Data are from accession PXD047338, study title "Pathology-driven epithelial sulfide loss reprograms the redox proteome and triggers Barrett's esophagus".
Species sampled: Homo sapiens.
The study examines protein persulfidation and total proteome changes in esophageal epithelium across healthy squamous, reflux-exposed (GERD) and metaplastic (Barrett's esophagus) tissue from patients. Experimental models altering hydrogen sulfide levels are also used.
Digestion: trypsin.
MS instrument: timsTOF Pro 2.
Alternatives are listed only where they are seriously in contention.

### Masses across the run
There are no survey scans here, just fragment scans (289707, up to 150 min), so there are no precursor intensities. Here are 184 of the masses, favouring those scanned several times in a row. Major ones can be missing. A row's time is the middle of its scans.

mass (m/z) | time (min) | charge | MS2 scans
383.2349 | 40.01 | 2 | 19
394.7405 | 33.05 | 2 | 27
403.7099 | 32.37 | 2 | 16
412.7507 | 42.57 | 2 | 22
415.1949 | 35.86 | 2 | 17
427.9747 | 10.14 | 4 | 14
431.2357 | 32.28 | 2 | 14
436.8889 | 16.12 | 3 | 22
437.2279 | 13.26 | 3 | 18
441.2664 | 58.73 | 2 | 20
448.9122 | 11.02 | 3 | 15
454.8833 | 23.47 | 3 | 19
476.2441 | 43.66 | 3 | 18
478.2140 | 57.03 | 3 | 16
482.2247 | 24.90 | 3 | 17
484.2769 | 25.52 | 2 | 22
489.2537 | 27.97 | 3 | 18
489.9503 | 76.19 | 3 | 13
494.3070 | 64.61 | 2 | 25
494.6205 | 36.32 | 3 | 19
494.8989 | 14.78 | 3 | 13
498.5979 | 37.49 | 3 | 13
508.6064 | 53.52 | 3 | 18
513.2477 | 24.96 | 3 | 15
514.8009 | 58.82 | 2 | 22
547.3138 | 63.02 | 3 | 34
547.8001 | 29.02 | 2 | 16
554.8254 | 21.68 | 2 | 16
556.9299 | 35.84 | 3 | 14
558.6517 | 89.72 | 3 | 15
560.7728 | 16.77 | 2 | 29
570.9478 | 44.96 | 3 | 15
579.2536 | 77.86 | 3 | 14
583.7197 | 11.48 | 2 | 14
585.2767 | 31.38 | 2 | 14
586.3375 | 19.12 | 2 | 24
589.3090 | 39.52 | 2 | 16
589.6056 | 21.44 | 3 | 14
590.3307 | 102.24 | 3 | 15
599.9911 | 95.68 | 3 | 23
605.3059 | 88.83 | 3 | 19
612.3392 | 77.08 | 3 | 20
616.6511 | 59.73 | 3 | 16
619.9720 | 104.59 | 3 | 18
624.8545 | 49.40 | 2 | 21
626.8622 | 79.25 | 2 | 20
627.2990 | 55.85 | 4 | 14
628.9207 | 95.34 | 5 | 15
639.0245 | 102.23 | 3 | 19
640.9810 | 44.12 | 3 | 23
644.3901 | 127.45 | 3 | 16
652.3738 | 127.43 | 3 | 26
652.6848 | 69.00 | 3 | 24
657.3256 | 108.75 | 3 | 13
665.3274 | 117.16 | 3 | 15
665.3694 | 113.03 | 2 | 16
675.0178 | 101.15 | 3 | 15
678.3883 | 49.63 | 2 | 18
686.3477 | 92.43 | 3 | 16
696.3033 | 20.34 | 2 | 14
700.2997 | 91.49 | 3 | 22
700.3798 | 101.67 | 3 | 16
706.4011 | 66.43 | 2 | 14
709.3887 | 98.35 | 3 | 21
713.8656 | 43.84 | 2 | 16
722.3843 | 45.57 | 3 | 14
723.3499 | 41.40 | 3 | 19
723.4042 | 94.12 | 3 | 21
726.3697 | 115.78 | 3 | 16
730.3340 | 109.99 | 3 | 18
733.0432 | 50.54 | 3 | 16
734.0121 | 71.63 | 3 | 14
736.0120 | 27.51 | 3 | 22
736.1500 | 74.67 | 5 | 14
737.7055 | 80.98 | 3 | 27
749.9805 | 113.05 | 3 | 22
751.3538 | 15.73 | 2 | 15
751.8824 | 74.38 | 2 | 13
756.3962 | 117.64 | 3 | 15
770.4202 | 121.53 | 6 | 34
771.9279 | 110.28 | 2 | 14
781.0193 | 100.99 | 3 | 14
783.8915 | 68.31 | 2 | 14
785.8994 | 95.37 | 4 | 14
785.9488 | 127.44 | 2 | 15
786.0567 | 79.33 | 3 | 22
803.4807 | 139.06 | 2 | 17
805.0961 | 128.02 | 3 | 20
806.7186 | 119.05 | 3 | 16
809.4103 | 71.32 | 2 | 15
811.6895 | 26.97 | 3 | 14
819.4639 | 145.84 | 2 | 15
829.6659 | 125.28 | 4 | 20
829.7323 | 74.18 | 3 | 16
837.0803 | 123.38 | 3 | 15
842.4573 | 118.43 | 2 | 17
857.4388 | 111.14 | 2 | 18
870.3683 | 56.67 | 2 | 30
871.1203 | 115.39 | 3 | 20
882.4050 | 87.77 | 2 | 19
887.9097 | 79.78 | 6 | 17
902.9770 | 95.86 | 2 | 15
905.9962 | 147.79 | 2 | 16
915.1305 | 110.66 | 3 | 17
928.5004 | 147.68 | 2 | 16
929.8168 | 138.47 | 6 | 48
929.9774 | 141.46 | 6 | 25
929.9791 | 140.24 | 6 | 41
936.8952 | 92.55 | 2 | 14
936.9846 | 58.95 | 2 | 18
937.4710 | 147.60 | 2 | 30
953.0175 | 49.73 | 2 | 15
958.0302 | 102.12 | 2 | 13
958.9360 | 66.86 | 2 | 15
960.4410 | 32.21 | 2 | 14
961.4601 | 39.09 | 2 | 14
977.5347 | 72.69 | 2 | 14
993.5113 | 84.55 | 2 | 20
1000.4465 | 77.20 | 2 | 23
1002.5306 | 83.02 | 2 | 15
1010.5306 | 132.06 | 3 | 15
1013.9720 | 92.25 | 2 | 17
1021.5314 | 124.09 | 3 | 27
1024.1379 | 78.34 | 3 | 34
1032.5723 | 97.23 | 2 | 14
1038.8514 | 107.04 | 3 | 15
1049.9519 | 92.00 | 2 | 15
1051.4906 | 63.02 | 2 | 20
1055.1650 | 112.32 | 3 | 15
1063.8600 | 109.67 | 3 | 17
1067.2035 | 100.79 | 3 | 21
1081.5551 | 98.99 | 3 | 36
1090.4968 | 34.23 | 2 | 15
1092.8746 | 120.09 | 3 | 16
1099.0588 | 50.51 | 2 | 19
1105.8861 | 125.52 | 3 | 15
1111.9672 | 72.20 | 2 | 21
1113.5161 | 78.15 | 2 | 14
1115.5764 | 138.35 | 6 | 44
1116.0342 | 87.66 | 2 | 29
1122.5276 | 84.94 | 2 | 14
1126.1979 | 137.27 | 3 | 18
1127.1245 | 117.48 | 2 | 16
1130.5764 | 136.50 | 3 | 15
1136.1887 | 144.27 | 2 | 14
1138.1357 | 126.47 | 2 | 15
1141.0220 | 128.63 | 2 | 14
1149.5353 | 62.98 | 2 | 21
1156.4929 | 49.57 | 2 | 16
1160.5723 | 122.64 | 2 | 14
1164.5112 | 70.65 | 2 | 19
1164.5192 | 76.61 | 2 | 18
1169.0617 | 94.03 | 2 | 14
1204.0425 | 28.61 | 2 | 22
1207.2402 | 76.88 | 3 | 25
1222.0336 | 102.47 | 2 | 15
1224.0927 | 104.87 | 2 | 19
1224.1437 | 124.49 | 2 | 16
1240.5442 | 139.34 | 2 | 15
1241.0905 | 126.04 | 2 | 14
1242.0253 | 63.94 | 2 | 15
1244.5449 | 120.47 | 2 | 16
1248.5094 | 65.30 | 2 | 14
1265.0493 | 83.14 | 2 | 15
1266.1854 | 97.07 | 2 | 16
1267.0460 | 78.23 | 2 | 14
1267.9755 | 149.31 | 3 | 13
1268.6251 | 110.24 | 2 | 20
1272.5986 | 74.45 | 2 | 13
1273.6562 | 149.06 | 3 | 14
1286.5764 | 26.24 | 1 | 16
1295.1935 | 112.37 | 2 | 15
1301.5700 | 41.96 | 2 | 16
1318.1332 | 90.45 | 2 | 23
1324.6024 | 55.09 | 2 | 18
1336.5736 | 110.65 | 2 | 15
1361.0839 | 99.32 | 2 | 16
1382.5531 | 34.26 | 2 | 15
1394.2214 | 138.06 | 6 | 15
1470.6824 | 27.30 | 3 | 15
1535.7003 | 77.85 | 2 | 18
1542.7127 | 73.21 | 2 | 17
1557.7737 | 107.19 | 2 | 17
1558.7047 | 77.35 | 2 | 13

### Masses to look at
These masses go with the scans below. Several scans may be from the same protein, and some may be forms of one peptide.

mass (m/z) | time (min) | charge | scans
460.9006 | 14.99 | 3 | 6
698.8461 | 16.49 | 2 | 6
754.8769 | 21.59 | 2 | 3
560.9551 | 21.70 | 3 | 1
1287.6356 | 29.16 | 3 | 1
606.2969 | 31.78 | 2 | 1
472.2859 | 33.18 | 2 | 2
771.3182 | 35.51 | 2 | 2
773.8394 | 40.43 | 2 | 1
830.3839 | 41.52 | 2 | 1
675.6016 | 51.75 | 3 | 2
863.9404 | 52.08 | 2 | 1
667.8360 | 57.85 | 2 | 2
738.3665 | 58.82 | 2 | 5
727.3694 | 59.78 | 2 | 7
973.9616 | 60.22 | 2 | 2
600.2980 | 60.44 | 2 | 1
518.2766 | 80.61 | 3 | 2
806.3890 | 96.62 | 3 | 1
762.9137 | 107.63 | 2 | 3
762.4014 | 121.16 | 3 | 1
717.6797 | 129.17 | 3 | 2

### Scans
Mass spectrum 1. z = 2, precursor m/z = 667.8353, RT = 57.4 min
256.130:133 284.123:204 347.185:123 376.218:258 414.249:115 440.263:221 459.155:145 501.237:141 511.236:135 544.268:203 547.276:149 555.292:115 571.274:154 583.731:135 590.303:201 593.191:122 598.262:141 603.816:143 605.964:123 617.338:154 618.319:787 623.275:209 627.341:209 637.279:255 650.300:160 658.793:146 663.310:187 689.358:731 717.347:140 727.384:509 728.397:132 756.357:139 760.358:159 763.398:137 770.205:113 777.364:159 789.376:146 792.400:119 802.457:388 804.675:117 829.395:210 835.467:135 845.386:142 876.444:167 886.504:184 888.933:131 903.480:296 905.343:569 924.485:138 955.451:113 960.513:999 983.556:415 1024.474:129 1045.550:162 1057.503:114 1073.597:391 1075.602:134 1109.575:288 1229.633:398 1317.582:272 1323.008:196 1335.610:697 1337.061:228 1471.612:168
Candidate: NM[Oxidation]LGTLAGAN[Deamidated]SLR (prob. 0.90)
Identified fragments:
mz,ion
960.513,y10
618.319,y6
689.358,y7
1073.597,y11
802.457,y8
903.480,y9
544.268,y5-NH3
717.347,b7
756.357,b8-H2O

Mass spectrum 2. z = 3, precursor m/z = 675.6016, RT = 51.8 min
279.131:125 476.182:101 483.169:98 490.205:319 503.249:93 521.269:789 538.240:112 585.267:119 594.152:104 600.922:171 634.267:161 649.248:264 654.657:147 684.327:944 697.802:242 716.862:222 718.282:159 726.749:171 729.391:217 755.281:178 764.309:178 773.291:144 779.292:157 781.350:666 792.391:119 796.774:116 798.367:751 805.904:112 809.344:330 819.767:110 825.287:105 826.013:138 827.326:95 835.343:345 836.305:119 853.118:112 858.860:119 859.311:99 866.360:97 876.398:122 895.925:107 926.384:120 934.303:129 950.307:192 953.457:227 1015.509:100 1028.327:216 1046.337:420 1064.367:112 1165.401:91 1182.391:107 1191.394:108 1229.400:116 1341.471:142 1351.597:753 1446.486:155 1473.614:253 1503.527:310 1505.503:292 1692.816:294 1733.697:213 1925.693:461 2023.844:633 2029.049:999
Candidate: GSM[Oxidation]YDGLADNYNYGTTSR, carrying an aluminium ion in place of three protons (+23.958 Da) at an undetermined site (prob. 0.40)
Identified fragments:
mz,ion
684.327,y6
521.269,y5
798.367,y7
781.350,y7-NH3
1046.337,b10-H2O
1733.697,y15
950.307,b9
1341.471,b12
1064.367,b10
538.240,y9++
594.152,b5
503.249,y5-H2O

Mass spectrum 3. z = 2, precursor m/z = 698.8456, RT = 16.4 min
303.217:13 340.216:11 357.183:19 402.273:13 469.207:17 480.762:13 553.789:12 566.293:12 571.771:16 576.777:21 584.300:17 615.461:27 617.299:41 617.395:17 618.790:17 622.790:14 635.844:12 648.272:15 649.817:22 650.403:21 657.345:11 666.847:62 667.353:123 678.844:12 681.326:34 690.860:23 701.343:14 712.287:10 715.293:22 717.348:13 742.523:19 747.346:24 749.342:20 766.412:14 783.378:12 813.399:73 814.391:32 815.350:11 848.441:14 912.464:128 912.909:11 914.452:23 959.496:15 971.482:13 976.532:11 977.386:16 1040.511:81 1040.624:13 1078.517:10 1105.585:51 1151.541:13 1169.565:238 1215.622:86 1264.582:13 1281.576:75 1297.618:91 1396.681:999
Candidate: VQEQVM[Dioxidation]M[Oxidation]TVKR (prob. 0.85)
Identified fragments:
mz,ion
1169.565,y9
912.464,y7
1297.618,y10
1040.511,y8
813.399,y6
666.847,p-CH4SO++
747.346,b6
576.777,y9-NH3++
357.183,b3
584.300,b5
303.217,y2
1151.541,y9-H2O
566.293,b5-H2O

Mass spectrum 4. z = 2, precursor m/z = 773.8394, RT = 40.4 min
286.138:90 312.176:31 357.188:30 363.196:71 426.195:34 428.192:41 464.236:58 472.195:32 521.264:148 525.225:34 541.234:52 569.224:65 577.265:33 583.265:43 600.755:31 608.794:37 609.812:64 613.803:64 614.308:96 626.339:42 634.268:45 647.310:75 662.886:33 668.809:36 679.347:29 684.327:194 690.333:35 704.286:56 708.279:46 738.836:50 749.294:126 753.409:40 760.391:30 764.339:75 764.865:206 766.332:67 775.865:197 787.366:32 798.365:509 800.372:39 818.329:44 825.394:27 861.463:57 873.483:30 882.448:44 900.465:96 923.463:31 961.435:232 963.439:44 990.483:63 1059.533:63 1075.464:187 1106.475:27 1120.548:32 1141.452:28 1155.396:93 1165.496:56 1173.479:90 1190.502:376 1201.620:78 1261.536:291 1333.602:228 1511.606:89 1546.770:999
Candidate: DGLADNYNYGTTSR (prob. 0.99)
Identified fragments:
mz,ion
798.365,y7
1190.502,y10
1261.536,y11
961.435,y8
684.327,y6
1075.464,y9
521.264,y5
1173.479,y10-NH3
286.138,b3
363.196,y3
472.195,b5

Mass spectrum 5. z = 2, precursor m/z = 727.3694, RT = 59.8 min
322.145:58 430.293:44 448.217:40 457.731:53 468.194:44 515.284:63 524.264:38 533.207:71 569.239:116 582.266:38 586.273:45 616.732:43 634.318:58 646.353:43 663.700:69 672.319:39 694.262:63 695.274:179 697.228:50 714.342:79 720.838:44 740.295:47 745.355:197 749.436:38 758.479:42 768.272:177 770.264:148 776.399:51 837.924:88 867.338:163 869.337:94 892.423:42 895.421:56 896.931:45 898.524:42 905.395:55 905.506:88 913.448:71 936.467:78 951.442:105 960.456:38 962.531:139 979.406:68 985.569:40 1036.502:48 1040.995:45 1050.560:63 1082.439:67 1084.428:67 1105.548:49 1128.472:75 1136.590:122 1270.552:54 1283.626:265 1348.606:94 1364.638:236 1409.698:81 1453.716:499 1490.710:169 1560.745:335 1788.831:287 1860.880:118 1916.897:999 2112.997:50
Candidate: GLM[Oxidation]SSGM[Oxidation]SQLIGLK (prob. 0.90)
Identified fragments:
mz,ion
1283.626,y12
962.531,y9
1136.590,y11
905.506,y8
758.479,y7

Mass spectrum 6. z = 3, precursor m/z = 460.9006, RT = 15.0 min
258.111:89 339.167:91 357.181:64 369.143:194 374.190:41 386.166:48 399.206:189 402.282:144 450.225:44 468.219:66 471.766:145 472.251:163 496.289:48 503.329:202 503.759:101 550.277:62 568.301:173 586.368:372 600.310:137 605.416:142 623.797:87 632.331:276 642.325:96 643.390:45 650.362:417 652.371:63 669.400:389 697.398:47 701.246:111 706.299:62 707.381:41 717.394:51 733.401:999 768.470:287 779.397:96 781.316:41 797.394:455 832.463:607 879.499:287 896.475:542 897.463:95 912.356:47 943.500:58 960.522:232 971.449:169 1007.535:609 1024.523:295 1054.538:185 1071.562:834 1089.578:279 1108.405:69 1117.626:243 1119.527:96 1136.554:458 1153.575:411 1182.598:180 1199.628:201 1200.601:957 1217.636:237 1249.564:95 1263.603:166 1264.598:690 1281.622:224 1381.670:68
Against scan 3, this peptide measures about 16.00 Da lighter. Recurring here: that scan's b3. Moved by the same mass: that scan's y6 to 797.394, y7 to 896.475, y8 to 1024.523, y9 to 1153.575, y10 to 1281.622.
Candidate: VQEQVM[Oxidation]M[Oxidation]TVKR (prob. 0.99)
Identified fragments:
mz,ion
733.401,y6-CH4SO
1264.598,y10-NH3
896.475,y7
1136.554,y9-NH3
797.394,y6
650.362,y5
1153.575,y9
586.368,y5-CH4SO
1024.523,y8
1089.578,y9-CH4SO
1217.636,y10-CH4SO
960.522,y8-CH4SO
1281.622,y10
503.329,y4
399.206,y6++
1263.603,y10-H2O
402.282,y3
503.759,y8-H2O++
779.397,y6-H2O
339.167,b3-H2O
357.181,b3
386.166,int QEQ

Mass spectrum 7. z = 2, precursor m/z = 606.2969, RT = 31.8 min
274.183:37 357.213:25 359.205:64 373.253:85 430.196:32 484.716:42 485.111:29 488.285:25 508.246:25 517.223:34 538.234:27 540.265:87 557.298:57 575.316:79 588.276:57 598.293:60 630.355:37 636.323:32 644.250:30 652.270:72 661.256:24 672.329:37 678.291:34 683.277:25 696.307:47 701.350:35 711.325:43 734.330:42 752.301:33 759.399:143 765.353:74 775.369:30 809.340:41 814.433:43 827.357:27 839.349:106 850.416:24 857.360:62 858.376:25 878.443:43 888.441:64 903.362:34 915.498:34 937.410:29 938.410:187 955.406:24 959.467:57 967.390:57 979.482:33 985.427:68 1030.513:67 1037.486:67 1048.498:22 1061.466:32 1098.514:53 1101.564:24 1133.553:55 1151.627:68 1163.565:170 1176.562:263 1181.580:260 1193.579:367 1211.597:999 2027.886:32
Candidate: unassigned

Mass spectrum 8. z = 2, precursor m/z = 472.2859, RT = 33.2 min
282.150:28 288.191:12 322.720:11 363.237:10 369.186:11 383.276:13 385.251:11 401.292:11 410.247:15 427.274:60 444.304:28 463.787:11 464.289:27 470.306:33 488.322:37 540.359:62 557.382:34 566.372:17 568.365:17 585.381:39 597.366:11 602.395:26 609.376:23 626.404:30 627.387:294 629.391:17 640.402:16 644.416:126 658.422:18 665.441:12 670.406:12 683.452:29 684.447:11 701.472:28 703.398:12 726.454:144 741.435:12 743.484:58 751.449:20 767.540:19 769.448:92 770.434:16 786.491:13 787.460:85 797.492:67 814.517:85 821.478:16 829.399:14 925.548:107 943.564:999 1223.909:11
Candidate: EAVSLLRR (prob. 0.99)
Identified fragments:
mz,ion
943.564,p
627.387,y5-NH3
726.454,y6-NH3
644.416,y5
769.448,b7
814.517,y7
797.492,y7-NH3
540.359,y4-NH3
427.274,y3-NH3
743.484,y6
557.382,y4
470.306,int SLLR
626.404,y5-H2O
282.150,b3-H2O
444.304,y3
751.449,b7-H2O
383.276,int LLR
322.720,y5++
363.237,y6-H2O++

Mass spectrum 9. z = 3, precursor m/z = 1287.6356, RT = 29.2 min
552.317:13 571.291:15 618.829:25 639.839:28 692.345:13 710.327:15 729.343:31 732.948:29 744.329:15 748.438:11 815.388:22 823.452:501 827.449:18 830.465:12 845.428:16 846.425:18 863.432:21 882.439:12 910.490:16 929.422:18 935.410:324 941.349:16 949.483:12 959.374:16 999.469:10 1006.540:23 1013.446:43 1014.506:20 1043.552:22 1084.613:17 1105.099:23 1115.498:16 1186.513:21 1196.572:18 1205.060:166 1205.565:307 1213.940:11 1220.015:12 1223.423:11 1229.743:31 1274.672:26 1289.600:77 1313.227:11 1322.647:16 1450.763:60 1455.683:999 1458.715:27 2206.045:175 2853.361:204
Candidate: none found

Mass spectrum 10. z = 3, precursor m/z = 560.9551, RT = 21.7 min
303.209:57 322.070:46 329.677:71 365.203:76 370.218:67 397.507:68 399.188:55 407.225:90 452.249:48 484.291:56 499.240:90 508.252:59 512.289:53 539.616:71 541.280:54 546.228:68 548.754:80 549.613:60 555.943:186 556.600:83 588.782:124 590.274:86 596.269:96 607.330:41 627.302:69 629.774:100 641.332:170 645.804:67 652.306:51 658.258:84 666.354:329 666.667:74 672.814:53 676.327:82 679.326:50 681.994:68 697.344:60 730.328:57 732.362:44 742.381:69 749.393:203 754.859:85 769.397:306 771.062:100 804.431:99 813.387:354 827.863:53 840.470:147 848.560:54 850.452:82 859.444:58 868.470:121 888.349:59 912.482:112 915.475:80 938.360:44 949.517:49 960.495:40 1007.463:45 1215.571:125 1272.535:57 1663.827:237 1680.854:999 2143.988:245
Against scan 3, this peptide measures about 284.17 Da heavier. The peaks in common include scan 3's y2, y6 and y7. Shifted by that mass: that scan's b5 to 868.470 (b7 here).
Candidate: QRVQEQVM[Oxidation]M[Dioxidation]TVKR (prob. 0.80)
Identified fragments:
mz,ion
813.387,y6
666.354,y5
769.397,b6
749.393,y6-CH4SO
641.332,b5
1215.571,b10-CH4SO
868.470,b7
912.482,y7
499.240,b8-H2O++
850.452,b7-H2O
539.616,p-CH4SO+++
508.252,b8++
303.209,y2
512.289,b4

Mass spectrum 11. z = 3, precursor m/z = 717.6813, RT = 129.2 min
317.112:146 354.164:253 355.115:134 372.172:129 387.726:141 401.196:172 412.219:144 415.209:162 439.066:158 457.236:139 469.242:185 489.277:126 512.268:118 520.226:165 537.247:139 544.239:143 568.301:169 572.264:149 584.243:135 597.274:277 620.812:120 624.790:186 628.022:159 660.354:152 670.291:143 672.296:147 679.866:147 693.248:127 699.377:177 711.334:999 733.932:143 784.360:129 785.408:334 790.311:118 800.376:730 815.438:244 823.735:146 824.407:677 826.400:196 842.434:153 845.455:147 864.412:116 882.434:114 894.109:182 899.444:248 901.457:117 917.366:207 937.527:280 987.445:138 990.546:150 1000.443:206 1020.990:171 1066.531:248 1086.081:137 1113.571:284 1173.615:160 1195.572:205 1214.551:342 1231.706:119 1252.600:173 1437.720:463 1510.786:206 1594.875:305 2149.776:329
Candidate: NSEQIVEVGEELINEYASK (prob. 0.90)
Identified fragments:
mz,ion
711.334,y6
800.376,b7
824.407,y7
1214.551,b11
354.164,int EEL-H2O
1066.531,y9
899.444,b8
1195.572,y10
1252.600,y11
572.264,b5
372.172,int EEL

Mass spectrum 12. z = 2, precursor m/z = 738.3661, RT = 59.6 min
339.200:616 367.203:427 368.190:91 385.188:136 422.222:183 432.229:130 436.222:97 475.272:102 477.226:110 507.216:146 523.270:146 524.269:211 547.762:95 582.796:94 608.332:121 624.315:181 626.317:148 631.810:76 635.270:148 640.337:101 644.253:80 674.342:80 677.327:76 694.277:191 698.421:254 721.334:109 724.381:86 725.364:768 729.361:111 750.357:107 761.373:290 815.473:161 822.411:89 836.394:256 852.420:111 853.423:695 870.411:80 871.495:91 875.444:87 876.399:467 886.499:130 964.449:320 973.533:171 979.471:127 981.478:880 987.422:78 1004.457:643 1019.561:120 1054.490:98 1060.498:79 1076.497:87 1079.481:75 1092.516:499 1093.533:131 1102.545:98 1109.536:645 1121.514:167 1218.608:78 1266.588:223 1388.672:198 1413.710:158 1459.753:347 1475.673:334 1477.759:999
Candidate: [Gln->pyro-Glu]-QRVQEQVMM[Oxidation]TVK (prob. 0.50); [Gln->pyro-Glu]-QRVQEQVM[Oxidation]MTVK (prob. 0.40)
Identified fragments for the first candidate:
mz,ion
981.478,y8
1109.536,y9
1092.516,y9-NH3
367.203,b3
964.449,b8-H2O
624.315,b5
729.361,p-H2O++
852.420,y7
724.381,y6
674.342,y11-NH3++

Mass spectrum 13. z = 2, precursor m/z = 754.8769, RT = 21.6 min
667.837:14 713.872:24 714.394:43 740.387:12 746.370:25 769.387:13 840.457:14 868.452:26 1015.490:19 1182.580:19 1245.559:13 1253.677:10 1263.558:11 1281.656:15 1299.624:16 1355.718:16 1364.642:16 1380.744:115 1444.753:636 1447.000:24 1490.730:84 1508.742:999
Candidate: QRVQEQVM[Oxidation]M[Oxidation]TVK (prob. 0.90)
Identified fragments:
mz,ion
868.452,b7
746.370,p-NH3++
1015.490,b8
769.387,b6
1245.559,b10-H2O
1263.558,b10

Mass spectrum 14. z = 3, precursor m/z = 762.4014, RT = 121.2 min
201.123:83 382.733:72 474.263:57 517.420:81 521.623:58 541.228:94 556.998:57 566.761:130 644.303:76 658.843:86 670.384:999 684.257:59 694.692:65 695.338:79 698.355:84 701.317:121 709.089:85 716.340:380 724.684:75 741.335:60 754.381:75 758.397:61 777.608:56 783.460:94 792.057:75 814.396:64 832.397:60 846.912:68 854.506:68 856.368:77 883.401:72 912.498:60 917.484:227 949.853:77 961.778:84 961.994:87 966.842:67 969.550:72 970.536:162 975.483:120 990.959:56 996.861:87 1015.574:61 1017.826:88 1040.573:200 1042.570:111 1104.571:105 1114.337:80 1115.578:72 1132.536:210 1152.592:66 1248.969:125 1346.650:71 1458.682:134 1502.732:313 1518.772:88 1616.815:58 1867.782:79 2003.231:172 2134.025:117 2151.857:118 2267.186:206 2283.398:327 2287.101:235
Candidate: SSTDELKEELIADALPVLADR (prob. 0.90)
Identified fragments:
mz,ion
670.384,y6
716.340,b13++
1502.732,b14
1132.536,b10
1040.573,y10
566.761,b10++
783.460,y7
658.843,b12++
969.550,y9
854.506,y8
474.263,y4

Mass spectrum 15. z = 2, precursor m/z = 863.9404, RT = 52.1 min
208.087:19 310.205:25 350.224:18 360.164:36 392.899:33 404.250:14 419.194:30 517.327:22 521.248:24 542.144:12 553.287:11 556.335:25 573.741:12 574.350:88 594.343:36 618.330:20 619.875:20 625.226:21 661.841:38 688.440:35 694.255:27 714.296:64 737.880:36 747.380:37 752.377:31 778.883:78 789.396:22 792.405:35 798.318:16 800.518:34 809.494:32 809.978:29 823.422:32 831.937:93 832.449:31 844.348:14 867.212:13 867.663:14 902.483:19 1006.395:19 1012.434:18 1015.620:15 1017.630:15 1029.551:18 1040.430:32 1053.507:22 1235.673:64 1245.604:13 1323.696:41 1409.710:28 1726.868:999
Candidate: GLM[Oxidation]SSGM[Dioxidation]SQLIGLKEK (prob. 0.90)
Identified fragments:
mz,ion
1726.868,p
831.937,p-CH4SO++
574.350,y5
778.883,y14++
1235.673,y11
661.841,y12++
800.518,y7
1040.430,b10
1409.710,y13
694.255,b7-H2O
556.335,y5-H2O
517.327,y4
618.330,y11++
1012.434,a10
1015.620,y9
404.250,y3

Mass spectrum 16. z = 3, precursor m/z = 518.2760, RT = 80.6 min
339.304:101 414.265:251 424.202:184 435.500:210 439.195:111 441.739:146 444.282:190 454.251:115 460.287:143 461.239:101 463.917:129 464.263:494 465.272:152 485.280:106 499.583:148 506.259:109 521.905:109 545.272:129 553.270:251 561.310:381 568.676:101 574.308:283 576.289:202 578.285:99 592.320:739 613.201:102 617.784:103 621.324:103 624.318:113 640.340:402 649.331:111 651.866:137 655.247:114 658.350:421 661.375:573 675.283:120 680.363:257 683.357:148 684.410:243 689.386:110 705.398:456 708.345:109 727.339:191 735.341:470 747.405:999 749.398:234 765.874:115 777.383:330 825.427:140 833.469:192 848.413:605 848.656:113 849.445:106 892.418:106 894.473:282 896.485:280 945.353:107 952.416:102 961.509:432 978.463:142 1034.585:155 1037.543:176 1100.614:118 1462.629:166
Candidate: LSVHDPAGALQAAFR (prob. 0.90)
Identified fragments:
mz,ion
592.320,y5
848.413,b9
464.263,y4
705.398,y6
961.509,b10
777.383,b8
749.398,a8
833.469,y8
649.331,b6
439.195,int SVHD

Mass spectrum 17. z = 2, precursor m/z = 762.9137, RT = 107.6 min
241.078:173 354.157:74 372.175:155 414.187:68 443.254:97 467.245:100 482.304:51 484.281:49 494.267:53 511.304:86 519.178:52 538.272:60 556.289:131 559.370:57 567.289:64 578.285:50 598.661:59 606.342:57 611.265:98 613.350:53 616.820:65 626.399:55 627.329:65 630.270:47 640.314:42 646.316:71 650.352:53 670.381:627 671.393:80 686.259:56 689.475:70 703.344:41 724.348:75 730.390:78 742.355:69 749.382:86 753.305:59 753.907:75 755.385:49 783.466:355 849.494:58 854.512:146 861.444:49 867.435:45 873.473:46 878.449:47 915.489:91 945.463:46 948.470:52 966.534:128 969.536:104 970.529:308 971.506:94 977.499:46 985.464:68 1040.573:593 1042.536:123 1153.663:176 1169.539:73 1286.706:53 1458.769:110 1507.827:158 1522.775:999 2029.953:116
Compared with scan 14, this peptide measures about 760.37 Da lighter. The peaks in common include that scan's y6, y7, y8, y9 and y10. Moved by the same mass: that scan's b10 to 372.175 (b3 here), b14 to 742.355 (b7 here).
Candidate: EELIADALPVLADR (prob. 0.90)
Identified fragments:
mz,ion
670.381,y6
1040.573,y10
783.466,y7
1153.663,y11
241.078,b2-H2O
372.175,b3
854.512,y8
556.289,b5
969.536,y9
467.245,b4-H2O
724.348,b7-H2O
753.907,p-H2O++
742.355,b7

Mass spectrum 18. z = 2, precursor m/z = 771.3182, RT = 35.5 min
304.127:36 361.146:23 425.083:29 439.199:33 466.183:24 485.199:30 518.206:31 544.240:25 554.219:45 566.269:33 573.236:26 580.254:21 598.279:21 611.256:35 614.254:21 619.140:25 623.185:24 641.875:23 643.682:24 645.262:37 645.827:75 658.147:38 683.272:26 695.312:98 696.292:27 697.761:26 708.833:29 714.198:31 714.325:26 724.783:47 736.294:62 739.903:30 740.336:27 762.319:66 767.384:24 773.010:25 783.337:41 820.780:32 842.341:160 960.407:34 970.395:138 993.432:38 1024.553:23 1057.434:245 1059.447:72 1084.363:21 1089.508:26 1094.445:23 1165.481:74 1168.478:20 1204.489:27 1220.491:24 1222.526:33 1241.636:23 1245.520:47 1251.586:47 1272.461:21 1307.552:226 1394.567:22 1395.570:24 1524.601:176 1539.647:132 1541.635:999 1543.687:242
Candidate: FSSYSQM[Oxidation]ENW[Trp->Kynurenin]SR (prob. 0.85)
Identified fragments:
mz,ion
1541.635,p
1057.434,y8
1307.552,y10
842.341,y6
970.395,y7
695.312,y5
762.319,p-H2O++
554.219,b5-H2O
993.432,y8-CH4SO
645.262,y10-H2O++
304.127,b3-H2O
566.269,y4
485.199,b4
683.272,b6-NH3
1395.570,y11 13C
1220.491,y9
1394.567,y11

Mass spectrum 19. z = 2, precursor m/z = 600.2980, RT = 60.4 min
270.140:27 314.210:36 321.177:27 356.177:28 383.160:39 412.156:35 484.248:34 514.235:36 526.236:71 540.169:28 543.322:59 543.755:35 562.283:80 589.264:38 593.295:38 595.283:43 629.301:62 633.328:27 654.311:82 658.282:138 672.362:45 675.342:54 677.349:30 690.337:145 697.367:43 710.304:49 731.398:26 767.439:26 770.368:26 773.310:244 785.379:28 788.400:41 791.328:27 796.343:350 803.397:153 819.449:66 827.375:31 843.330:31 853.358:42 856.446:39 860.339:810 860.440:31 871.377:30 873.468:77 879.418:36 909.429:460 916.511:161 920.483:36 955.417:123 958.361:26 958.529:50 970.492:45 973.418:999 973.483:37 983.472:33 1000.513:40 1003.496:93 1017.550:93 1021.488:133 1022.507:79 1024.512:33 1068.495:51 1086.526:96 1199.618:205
Candidate: LLLSDM[Oxidation]W[Trp->Kynurenin]SSK (prob. 0.90)
Identified fragments:
mz,ion
973.418,y8
860.339,y7
909.429,y8-CH4SO
796.343,y7-CH4SO
773.310,y6
658.282,y5
955.417,y8-H2O
1086.526,y9
1022.507,y9-CH4SO
1068.495,y9-H2O
879.418,b7
543.755,y9++
843.330,y7-NH3
540.169,int SDM[Oxidation]W[Trp->Kynurenin]
321.177,y3

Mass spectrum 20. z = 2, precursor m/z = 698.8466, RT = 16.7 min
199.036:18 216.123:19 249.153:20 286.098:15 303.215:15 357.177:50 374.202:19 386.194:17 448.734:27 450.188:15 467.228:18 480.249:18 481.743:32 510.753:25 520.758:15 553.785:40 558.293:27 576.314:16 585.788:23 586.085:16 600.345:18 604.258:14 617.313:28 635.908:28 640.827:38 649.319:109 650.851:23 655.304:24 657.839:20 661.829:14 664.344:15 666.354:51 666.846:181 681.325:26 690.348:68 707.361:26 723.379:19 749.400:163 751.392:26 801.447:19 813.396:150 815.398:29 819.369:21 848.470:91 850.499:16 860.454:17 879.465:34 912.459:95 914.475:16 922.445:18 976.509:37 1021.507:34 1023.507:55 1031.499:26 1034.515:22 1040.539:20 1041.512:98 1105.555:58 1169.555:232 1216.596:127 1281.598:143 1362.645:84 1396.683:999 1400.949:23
The same precursor as scan 3 and at about the same time. A modification may sit on another residue here, which would move the fragments between the two sites. The peaks in common include scan 3's b3, y2, y6, y7 and y9.
Candidate: VQEQVM[Oxidation]M[Dioxidation]TVKR (prob. 0.85)
Identified fragments:
mz,ion
1169.555,y9
666.846,p-CH4SO++
749.400,y6-CH4SO
813.396,y6
649.319,y10++
912.459,y7
848.470,y7-CH4SO
690.348,p-NH3++
1023.507,y8-NH3
666.354,y5
357.177,b3
617.313,y10-CH4SO++
1040.539,y8
467.228,b4-H2O
303.215,y2
520.758,y8++

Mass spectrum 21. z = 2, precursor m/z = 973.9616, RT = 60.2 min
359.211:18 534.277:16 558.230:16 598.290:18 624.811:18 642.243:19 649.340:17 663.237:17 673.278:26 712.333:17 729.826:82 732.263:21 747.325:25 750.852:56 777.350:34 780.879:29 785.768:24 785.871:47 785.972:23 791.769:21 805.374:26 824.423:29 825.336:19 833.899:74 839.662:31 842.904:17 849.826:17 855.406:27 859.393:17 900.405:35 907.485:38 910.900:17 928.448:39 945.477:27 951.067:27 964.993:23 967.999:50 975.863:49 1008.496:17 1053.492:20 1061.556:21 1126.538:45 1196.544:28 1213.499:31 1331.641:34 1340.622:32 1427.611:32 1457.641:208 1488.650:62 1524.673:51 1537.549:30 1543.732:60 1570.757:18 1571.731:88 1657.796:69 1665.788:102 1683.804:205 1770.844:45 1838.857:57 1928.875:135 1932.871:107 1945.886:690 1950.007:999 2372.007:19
Candidate: LLTSHTGNTSNSEDILSSA (prob. 0.75)
Identified fragments:
mz,ion
1457.641,b14
1683.804,b16
1665.788,b16-H2O
833.899,b16-NH3++
785.871,b15++
1126.538,b11
1770.844,b17
777.350,b15-NH3++
824.423,b8
1196.544,b12-NH3
598.290,b12-H2O++
1570.757,b15

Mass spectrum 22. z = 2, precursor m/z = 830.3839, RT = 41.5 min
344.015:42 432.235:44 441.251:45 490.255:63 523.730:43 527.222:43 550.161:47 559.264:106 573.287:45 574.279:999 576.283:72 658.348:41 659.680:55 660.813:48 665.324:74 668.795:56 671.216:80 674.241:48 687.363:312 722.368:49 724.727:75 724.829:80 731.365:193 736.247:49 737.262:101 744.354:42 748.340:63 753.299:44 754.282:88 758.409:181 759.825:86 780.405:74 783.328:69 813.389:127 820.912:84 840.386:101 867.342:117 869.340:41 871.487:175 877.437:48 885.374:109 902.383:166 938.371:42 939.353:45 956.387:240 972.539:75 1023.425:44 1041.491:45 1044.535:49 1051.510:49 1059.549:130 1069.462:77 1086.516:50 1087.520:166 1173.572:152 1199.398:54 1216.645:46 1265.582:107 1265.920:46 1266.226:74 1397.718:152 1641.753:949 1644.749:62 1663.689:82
Candidate: QDQDNSTLALPSDQK (prob. 0.90)
Identified fragments:
mz,ion
574.279,y5
687.363,y6
956.387,b9-NH3
758.409,y7
871.487,y8
902.383,b8
1059.549,y10
885.374,b8-NH3
671.216,b6-NH3
1069.462,b10-NH3
972.539,y9
1086.516,b10

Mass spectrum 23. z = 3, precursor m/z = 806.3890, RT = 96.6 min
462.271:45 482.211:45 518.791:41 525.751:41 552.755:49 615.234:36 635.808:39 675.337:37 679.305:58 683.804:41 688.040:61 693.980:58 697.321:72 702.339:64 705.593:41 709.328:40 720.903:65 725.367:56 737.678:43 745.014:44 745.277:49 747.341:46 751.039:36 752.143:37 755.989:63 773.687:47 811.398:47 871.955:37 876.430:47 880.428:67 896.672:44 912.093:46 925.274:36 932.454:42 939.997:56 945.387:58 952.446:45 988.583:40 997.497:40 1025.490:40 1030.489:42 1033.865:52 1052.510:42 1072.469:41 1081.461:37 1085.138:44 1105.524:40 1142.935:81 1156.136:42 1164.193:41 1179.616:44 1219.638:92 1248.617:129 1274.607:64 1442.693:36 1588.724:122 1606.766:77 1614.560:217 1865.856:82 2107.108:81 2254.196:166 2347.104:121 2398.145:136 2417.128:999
Candidate: HKGSPFPEVAESVQQELESYR (prob. 0.60)
Identified fragments:
mz,ion
1248.617,b12-H2O
880.428,b8
811.398,b15++
1052.510,y8
932.454,b17++

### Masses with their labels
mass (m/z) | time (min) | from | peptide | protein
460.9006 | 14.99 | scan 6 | VQEQVM[Oxidation]M[Oxidation]TVKR | PKP1
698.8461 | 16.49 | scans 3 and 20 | VQEQVM[Dioxidation]M[Oxidation]TVKR | PKP1
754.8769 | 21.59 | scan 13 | QRVQEQVM[Oxidation]M[Oxidation]TVK | PKP1
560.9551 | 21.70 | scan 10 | QRVQEQVM[Oxidation]M[Dioxidation]TVKR (uncertain) | PKP1, if the peptide is right
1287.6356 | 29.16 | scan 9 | unknown | -
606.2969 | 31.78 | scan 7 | unknown | -
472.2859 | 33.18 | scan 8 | EAVSLLRR | PKP1
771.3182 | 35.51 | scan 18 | FSSYSQM[Oxidation]ENW[Trp->Kynurenin]SR | PKP1
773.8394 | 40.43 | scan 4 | DGLADNYNYGTTSR | PKP1
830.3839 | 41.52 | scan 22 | QDQDNSTLALPSDQK | PKP1
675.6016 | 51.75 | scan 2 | GSM[Oxidation]YDGLADNYNYGTTSR with an aluminium ion in place of three protons (+23.958 Da); the site is not settled (only a guess) | PKP1, if the peptide is right
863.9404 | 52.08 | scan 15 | GLM[Oxidation]SSGM[Dioxidation]SQLIGLKEK | PKP1
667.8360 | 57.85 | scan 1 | NM[Oxidation]LGTLAGAN[Deamidated]SLR | PKP1
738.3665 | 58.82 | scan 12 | [Gln->pyro-Glu]-QRVQEQVMM[Oxidation]TVK (site uncertain) | PKP1
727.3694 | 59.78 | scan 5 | GLM[Oxidation]SSGM[Oxidation]SQLIGLK | PKP1
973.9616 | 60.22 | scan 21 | LLTSHTGNTSNSEDILSSA (uncertain) | PKP1, if the peptide is right
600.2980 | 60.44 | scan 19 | LLLSDM[Oxidation]W[Trp->Kynurenin]SSK | PKP1
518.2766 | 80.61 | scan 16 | LSVHDPAGALQAAFR | TAPBP
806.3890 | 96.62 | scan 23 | HKGSPFPEVAESVQQELESYR (uncertain) | SCFD1, if the peptide is right
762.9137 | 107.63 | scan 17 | EELIADALPVLADR | PKP1
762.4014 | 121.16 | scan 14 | SSTDELKEELIADALPVLADR | PKP1
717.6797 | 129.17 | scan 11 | NSEQIVEVGEELINEYASK | EMC2

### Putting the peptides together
- Scans 1, 3, 4, 5, 6, 8, 12, 13, 14, 15, 17, 18, 19, 20 and 22: 12 peptides of Plakophilin-1 (PKP1, Q13835). These scans cover residues 16-30, 39-51, 72-85, 117-128, 333-340, 358-378, 580-595, 706-715 and 729-741 of its 747 residues. Scans 2, 10 and 21 may belong here too.